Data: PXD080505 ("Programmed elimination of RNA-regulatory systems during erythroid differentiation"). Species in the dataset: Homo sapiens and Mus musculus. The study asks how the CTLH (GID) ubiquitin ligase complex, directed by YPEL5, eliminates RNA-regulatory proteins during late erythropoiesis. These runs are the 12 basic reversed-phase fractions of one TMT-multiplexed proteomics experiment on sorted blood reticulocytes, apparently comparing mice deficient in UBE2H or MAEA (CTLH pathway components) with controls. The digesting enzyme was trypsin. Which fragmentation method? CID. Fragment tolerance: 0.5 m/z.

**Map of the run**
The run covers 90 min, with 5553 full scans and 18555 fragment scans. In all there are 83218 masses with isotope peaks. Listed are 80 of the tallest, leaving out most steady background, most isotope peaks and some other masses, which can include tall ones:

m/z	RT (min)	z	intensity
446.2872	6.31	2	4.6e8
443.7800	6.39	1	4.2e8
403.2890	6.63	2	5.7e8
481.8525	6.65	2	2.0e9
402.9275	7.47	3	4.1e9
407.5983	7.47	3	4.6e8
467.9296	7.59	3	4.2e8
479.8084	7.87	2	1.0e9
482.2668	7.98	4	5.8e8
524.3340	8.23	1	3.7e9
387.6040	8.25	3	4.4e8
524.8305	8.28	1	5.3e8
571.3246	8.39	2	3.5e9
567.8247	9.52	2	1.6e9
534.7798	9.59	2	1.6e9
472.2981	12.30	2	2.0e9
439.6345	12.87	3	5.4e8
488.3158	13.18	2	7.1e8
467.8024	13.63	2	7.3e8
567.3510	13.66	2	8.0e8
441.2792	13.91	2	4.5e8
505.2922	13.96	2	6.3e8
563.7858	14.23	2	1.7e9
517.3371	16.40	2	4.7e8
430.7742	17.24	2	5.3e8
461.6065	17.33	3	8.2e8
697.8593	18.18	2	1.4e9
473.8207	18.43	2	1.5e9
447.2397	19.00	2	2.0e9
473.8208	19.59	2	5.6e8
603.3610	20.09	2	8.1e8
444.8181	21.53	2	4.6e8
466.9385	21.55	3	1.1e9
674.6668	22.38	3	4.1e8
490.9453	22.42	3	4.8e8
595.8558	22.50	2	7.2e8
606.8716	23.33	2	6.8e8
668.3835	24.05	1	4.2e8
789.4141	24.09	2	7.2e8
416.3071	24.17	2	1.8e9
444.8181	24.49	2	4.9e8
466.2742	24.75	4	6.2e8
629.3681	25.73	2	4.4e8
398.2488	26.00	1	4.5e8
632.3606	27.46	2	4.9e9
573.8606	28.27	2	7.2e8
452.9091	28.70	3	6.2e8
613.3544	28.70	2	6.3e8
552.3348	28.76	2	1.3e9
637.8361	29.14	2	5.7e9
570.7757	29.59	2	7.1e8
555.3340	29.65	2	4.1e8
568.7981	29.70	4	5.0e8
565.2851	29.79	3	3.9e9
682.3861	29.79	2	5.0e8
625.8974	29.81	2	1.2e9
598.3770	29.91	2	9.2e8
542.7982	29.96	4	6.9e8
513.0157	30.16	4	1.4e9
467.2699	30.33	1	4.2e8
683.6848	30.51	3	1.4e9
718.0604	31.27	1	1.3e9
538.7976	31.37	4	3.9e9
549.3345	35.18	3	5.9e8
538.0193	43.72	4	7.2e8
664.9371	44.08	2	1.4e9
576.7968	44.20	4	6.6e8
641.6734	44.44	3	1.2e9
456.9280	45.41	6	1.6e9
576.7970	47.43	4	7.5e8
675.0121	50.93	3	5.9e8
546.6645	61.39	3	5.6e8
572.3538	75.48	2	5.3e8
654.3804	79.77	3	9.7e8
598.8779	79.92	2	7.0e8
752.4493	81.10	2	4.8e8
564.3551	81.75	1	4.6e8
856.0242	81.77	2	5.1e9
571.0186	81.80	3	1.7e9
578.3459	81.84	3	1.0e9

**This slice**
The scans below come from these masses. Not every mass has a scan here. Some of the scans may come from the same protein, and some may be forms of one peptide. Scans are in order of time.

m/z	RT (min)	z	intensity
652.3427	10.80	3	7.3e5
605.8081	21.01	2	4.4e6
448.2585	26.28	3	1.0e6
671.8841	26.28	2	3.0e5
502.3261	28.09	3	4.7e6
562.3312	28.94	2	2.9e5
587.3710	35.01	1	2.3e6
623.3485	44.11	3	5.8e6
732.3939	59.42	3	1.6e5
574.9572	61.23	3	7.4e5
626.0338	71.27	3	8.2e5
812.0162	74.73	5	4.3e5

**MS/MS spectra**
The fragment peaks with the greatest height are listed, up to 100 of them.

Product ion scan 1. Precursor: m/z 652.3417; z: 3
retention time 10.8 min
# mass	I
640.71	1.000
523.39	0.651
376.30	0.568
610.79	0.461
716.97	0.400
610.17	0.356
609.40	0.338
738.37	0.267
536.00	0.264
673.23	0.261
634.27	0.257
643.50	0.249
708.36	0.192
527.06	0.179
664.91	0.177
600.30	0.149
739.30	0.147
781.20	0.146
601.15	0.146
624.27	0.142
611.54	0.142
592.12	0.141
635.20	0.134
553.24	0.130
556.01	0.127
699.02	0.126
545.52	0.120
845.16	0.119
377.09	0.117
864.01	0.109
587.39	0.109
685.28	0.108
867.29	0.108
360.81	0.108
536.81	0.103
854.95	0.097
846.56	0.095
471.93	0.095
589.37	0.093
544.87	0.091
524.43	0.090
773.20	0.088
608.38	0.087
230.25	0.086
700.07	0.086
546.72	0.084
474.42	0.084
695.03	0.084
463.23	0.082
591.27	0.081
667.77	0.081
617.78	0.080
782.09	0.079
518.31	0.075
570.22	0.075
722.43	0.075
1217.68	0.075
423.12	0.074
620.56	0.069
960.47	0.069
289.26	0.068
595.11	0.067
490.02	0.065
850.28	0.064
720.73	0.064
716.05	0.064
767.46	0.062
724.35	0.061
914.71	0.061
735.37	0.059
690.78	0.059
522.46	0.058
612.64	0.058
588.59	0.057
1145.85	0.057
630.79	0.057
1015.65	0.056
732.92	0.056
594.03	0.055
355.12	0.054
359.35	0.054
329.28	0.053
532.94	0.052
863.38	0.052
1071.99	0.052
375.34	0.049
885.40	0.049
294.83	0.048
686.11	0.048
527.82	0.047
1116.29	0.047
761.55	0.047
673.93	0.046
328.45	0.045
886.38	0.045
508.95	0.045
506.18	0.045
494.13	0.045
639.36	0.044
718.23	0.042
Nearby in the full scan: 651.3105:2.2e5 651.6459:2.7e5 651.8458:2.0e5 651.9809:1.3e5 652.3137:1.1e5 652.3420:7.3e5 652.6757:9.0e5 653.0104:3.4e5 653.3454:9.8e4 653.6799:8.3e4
Match: TQK(+229.16)EENEEQSFK(+229.16) [very high]
From: Kinesin family member 13B (Kif13b, A0A286YCV9)
Labelled peaks:
230.25 → b2
376.30 → y1
523.39 → y2
524.43 → y2 iso1
536.00 → b7-H2O 2+
544.87 → b7 2+
556.01 → y7 2+
587.39 → b3
600.30 → b8-H2O 2+
609.40 → b8 2+
610.17 → y3
620.56 → y8 2+
673.23 → b9 2+
685.28 → y9 2+
716.97 → b10 2+
738.37 → y4
739.30 → y4 iso1
867.29 → y5
1217.68 → b8

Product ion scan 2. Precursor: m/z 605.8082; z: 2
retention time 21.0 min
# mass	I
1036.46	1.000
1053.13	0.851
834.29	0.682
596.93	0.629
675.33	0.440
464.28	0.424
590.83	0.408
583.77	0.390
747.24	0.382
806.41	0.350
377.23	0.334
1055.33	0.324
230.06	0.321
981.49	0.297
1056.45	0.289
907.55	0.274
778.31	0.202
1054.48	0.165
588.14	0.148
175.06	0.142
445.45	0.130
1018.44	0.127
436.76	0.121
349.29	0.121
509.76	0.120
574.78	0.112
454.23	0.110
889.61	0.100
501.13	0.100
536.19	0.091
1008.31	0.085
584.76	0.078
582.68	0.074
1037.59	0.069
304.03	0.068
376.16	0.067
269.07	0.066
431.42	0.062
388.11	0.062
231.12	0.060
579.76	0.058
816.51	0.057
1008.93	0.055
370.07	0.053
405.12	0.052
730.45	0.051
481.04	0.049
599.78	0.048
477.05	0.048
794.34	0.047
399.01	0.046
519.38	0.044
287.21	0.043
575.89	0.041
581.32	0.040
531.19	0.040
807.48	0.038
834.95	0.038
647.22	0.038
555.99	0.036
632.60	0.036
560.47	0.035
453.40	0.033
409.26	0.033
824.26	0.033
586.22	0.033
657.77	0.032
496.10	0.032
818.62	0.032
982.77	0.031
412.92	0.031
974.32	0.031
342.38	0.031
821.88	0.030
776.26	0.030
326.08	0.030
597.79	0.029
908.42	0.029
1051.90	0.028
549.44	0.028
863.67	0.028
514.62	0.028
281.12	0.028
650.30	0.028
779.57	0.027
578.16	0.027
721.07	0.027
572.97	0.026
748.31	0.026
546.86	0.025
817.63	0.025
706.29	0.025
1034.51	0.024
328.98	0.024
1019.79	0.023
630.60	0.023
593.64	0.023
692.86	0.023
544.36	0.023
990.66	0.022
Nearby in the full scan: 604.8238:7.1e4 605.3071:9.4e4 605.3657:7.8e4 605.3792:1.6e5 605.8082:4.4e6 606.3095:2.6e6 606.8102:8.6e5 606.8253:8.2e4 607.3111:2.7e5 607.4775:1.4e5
Match: (+229.16)-FSPNMTER [very high]
From: Phosphatidylinositol 4-kinase alpha (Pi4ka, E9Q3L2) (or a close relative)
Labelled peaks:
175.06 → y1
349.29 → a1
377.23 → b1
388.11 → y3-NH3
405.12 → y3
464.28 → b2
536.19 → y4
596.93 → precursor-H2O 2+
650.30 → y5
675.33 → b4
747.24 → y6
748.31 → y6 iso1
806.41 → b5
807.48 → b5 iso1
834.29 → y7
907.55 → b6
908.42 → b6 iso1
1018.44 → b7-H2O
1036.46 → b7
1037.59 → b7 iso1

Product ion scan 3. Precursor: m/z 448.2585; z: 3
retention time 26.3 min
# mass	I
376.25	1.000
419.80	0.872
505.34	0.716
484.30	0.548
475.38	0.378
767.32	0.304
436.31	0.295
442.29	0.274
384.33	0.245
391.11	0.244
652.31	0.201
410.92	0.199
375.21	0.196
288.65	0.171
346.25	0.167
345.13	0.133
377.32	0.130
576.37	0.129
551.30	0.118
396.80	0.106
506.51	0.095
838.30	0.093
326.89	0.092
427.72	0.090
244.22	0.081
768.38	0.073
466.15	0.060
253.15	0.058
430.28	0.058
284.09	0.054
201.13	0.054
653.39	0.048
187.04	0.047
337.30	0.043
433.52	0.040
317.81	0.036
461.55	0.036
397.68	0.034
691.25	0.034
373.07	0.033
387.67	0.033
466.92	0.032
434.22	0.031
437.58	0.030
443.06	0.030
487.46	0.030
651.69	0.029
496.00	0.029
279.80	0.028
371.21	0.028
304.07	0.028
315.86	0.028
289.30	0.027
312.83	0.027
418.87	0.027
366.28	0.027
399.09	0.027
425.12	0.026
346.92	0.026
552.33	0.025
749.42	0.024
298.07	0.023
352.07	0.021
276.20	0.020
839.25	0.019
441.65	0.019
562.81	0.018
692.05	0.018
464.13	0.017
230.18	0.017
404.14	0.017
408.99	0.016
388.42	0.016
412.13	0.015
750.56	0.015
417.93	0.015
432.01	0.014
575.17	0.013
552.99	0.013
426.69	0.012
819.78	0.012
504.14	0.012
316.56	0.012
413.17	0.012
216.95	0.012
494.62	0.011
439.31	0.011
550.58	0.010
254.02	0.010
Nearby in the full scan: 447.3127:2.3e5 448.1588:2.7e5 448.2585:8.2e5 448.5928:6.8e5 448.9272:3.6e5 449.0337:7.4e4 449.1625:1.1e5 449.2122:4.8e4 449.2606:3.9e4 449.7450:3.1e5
Match: (+229.16)-YSTSVAEK(+229.16) [high]
From: Rab11 family-interacting protein 2 (Rab11fip2, G3XA57)
Labelled peaks:
288.65 → y3 2+
375.21 → b5-H2O 2+
376.25 → y1
377.32 → y1 iso1
384.33 → b5 2+
410.92 → b6-H2O 2+
419.80 → b6 2+
442.29 → precursor-H2O 3+
475.38 → b7-H2O 2+
484.30 → b7 2+
505.34 → y2
506.51 → y2 iso1
576.37 → y3
749.42 → b5-H2O
750.56 → b5-H2O iso1
767.32 → b5
768.38 → b5 iso1
838.30 → b6
839.25 → b6 iso1

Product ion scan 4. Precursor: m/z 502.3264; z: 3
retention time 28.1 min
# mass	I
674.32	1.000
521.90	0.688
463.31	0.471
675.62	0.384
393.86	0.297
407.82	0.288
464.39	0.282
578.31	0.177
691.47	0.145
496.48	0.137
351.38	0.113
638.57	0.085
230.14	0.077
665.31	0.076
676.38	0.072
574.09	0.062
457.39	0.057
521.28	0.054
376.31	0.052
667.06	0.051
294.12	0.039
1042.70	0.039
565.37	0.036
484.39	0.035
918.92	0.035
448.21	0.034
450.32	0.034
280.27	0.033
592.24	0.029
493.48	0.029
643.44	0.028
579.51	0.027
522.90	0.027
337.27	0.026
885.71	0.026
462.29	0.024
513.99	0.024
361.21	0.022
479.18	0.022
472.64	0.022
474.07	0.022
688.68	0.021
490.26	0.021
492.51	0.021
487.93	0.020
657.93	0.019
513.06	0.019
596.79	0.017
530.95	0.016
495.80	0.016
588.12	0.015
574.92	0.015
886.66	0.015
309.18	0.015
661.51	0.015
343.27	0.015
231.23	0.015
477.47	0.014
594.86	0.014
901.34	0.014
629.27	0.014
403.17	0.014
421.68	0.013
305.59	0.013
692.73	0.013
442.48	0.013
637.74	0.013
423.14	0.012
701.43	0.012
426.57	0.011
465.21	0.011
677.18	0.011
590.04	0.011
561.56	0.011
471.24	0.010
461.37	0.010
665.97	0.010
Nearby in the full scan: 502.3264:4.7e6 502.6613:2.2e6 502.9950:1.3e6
Match: (+229.16)-K(+229.16)NILDSK(+229.16) [high]
Labelled peaks:
337.27 → y4-H2O 2+
351.38 → b2 2+
376.31 → y1
393.86 → y5-H2O 2+
407.82 → b3 2+
463.31 → y2
496.48 → precursor-H2O 3+
521.90 → b5 2+
565.37 → b6 2+
578.31 → y3
579.51 → y3 iso1
691.47 → y4
1042.70 → b5

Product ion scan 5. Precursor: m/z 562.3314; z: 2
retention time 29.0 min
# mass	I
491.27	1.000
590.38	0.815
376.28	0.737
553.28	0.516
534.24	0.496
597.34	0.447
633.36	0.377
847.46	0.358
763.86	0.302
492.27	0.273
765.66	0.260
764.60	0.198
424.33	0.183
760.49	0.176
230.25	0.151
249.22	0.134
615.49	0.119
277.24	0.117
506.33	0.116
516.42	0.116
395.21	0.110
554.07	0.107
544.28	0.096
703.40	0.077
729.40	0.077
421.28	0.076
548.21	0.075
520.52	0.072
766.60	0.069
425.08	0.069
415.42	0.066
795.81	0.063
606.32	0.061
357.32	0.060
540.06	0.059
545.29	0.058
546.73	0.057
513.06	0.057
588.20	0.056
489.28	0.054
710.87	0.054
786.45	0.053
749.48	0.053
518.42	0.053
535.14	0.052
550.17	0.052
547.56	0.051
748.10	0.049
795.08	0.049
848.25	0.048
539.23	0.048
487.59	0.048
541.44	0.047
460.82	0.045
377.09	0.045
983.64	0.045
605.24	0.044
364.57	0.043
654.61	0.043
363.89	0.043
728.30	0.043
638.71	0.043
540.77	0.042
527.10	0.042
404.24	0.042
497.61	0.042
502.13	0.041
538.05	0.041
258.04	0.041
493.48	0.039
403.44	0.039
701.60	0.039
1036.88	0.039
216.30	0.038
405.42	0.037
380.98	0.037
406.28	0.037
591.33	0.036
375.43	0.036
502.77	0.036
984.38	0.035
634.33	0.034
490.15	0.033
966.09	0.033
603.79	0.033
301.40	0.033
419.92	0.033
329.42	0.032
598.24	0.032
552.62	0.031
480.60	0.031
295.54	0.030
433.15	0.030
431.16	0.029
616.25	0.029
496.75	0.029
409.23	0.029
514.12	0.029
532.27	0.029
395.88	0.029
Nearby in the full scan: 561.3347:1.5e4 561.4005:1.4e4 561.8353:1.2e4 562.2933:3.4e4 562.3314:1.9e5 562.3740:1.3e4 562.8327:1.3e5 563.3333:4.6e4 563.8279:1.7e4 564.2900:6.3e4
Match: YLSGLVDK(+229.16) [very high]
From: Phosphatidylinositol 4-kinase alpha (Pi4ka, E9Q3L2)
Labelled peaks:
249.22 → a2
277.24 → b2
376.28 → y1
377.09 → y1 iso1
421.28 → b4
424.33 → y6 2+
491.27 → y2
492.27 → y2 iso1
506.33 → a5
516.42 → b5-H2O
534.24 → b5
535.14 → b5 iso1
553.28 → precursor-H2O 2+
590.38 → y3
591.33 → y3 iso1
615.49 → b6-H2O
633.36 → b6
634.33 → b6 iso1
703.40 → y4
760.49 → y5
847.46 → y6

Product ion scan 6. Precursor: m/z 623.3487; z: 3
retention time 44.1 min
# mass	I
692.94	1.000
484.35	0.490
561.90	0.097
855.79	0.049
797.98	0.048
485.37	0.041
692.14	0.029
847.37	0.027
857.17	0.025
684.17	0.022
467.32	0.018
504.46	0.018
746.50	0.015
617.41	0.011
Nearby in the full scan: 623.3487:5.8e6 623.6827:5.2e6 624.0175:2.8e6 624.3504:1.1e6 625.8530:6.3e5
Match: (+229.16)-K(+229.16)YQEDFDPLVR [very high]
From: Queuine tRNA-ribosyltransferase accessory subunit 2 (Qtrt2, B8ZXI1)
Labelled peaks:
484.35 → y4
485.37 → y4 iso1
561.90 → b5 2+
692.94 → b7 2+
746.50 → y6
797.98 → b9 2+
847.37 → b10 2+

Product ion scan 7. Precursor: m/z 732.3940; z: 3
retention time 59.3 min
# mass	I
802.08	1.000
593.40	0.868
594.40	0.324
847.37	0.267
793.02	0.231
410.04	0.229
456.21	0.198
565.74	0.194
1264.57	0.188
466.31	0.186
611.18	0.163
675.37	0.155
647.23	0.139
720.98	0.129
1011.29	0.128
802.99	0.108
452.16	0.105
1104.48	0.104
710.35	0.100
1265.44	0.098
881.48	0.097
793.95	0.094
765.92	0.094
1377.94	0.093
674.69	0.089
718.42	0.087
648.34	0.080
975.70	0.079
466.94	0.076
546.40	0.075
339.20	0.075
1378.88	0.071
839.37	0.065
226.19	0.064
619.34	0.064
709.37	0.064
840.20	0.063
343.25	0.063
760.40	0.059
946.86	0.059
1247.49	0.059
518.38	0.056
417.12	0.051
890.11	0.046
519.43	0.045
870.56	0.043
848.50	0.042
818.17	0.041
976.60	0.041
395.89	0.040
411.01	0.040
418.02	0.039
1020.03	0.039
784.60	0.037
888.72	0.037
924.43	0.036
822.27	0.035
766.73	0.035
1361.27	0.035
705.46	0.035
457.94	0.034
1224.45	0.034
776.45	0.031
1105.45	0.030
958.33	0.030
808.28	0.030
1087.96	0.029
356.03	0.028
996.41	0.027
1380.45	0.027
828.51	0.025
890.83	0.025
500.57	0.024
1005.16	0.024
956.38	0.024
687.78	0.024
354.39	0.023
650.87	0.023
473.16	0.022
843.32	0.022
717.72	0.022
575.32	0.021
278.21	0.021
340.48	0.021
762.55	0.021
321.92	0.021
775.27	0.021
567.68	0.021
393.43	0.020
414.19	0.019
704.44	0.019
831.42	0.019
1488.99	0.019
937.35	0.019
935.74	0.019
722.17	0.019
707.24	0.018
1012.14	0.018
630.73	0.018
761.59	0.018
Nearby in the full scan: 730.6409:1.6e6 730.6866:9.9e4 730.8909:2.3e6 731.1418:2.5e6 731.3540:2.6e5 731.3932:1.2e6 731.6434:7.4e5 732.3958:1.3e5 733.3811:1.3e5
Match: (+229.16)-LIHPQLC(+57.02)EQSIETLER [very high]
From: BLOC-3 complex member HPS1 (Hps1, O08983)
Labelled peaks:
343.25 → b1
410.04 → b5 2+
417.12 → y3
456.21 → b2
466.31 → b6 2+
518.38 → y4
575.32 → b3-H2O
593.40 → b3
594.40 → b3 iso1
611.18 → b8 2+
647.23 → y5
674.69 → b9 2+
718.42 → b10 2+
760.40 → y6
761.59 → y6 iso1
765.92 → b11-H2O 2+
793.02 → y13-H2O 2+
802.08 → y13 2+
839.37 → b12 2+
847.37 → y7
848.50 → y7 iso1
870.56 → y14 2+
1011.29 → b15 2+
1104.48 → y9
1105.45 → y9 iso1
1247.49 → y10-NH3
1264.57 → y10
1265.44 → y10 iso1

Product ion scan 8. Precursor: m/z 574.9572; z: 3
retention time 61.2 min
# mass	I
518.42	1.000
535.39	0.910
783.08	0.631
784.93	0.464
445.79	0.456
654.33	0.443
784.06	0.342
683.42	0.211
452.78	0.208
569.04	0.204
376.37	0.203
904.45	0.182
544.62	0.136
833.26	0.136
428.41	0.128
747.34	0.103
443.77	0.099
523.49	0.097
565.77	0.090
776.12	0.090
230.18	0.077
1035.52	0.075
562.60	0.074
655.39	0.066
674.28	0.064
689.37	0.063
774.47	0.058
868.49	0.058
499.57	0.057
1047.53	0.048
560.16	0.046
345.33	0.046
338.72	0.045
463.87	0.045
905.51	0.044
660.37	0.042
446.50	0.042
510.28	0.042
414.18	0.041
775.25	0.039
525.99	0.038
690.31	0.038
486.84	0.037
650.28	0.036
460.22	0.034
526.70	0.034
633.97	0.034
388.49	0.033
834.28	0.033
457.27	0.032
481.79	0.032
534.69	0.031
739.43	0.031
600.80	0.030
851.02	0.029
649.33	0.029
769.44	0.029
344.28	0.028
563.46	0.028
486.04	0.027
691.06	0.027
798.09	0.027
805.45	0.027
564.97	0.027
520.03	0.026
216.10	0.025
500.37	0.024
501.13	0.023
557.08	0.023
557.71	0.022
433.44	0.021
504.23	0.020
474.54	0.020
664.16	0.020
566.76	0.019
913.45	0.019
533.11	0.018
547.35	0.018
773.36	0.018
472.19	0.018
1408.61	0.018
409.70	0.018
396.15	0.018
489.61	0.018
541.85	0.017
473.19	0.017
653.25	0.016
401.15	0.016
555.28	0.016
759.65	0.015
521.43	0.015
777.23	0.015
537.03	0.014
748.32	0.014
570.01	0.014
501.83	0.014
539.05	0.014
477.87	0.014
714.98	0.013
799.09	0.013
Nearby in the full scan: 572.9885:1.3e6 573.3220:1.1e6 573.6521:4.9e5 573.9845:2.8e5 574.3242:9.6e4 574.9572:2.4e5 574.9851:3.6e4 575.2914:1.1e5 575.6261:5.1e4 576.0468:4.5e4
Match: (+229.16)-NISC(+57.02)EVDMFK(+229.16) and a sodium ion in place of a proton (+21.982 Da), position not fixed by the fragments [high]
From: Polyribonucleotide nucleotidyltransferase 1, mitochondrial (Pnpt1, Q8K1R3)
Labelled peaks:
344.28 → b1
376.37 → y1
445.79 → y5 2+
457.27 → b2
510.28 → y6 2+
523.49 → y2
535.39 → b7 2+
544.62 → b3
569.04 → precursor-H2O 3+
600.80 → b8 2+
633.97 → y8 2+
654.33 → y3
655.39 → y3 iso1
774.47 → y4-NH3
833.26 → b5
834.28 → b5 iso1

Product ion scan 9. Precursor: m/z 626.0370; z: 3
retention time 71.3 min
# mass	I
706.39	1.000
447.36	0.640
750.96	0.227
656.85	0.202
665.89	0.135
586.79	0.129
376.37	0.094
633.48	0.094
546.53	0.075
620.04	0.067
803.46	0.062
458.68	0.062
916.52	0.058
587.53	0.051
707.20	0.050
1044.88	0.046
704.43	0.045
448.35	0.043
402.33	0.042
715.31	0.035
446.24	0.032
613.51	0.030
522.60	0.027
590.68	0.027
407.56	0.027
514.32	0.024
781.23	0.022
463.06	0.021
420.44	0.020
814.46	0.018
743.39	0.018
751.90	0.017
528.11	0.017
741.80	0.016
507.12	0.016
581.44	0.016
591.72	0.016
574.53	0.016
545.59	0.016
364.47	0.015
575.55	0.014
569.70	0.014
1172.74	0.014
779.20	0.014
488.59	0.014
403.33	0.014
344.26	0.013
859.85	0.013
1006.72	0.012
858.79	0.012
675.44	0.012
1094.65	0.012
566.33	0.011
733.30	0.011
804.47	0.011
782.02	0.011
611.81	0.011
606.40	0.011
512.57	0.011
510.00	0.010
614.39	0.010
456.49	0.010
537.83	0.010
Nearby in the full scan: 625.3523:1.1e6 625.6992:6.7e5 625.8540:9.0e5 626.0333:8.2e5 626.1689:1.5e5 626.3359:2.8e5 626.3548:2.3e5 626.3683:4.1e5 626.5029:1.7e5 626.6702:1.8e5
Match: (+229.16)-IIM(+15.99)EAIQQASVAK(+229.16) [very high]
From: Polyribonucleotide nucleotidyltransferase 1, mitochondrial (Pnpt1, Q8K1R3)
Labelled peaks:
376.37 → y1
447.36 → y2
448.35 → y2 iso1
546.53 → y3
586.79 → b8 2+
613.51 → b9-H2O 2+
633.48 → y4
656.85 → b10-H2O 2+
665.89 → b10 2+
706.39 → b11-H2O 2+
750.96 → b12 2+
803.46 → b5
804.47 → b5 iso1
916.52 → b6
1044.88 → b7

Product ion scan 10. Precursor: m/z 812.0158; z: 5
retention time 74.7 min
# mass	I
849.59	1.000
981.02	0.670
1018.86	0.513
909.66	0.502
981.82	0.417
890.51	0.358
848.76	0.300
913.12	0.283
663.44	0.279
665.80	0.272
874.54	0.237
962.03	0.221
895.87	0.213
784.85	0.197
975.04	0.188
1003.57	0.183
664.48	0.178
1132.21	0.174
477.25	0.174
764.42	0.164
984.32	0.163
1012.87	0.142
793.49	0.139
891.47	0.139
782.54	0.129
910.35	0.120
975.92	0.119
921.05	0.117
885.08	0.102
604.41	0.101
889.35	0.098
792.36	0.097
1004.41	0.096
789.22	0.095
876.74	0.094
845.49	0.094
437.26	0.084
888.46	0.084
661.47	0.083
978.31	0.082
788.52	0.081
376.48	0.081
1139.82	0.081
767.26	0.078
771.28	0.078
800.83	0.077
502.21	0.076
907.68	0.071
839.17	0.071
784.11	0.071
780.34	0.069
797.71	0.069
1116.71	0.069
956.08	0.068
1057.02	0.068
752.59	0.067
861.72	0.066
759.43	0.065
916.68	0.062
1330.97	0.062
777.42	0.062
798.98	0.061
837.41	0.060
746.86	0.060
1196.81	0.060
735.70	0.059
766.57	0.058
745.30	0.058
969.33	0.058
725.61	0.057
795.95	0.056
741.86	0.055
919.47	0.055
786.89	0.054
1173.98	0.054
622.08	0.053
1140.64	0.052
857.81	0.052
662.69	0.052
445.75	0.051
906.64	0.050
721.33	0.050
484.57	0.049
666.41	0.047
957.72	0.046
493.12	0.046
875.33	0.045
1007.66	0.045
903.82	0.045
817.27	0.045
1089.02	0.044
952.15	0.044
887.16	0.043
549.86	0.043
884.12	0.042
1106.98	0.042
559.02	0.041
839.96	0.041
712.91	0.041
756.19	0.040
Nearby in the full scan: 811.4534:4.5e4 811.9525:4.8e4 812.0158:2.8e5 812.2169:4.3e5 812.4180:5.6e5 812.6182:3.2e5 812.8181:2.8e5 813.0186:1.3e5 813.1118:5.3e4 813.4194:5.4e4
Match: unidentified

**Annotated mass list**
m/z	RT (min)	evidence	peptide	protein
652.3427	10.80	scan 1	TQK(+229.16)EENEEQSFK(+229.16)	Kif13b
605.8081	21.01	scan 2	(+229.16)-FSPNMTER	Pi4ka (or a close relative)
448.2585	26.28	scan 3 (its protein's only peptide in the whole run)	(+229.16)-YSTSVAEK(+229.16)	Rab11fip2 (rests on one peptide)
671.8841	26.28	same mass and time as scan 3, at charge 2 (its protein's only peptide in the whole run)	(+229.16)-YSTSVAEK(+229.16)	Rab11fip2 (rests on one peptide)
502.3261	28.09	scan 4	(+229.16)-K(+229.16)NILDSK(+229.16)	-
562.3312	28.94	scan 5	YLSGLVDK(+229.16)	Pi4ka
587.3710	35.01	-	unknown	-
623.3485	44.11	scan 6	(+229.16)-K(+229.16)YQEDFDPLVR	Qtrt2
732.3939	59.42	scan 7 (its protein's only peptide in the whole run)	(+229.16)-LIHPQLC(+57.02)EQSIETLER	Hps1 (rests on one peptide)
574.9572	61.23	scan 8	(+229.16)-NISC(+57.02)EVDMFK(+229.16) with a sodium ion in place of a proton (+21.982 Da) (unlocalised)	Pnpt1
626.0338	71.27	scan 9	(+229.16)-IIM(+15.99)EAIQQASVAK(+229.16)	Pnpt1
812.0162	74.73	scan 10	unknown	-

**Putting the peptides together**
- Scans 2 and 5: 2 peptides of Phosphatidylinositol 4-kinase alpha (Pi4ka, E9Q3L2). These scans cover residues 992-999 and 2064-2071 of its 2105 residues. 1 of the peptides could also come from a close relative.
- Scans 8 and 9: 2 peptides of Polyribonucleotide nucleotidyltransferase 1, mitochondrial (Pnpt1, Q8K1R3). These scans cover residues 369-378 and 570-582 of its 783 residues.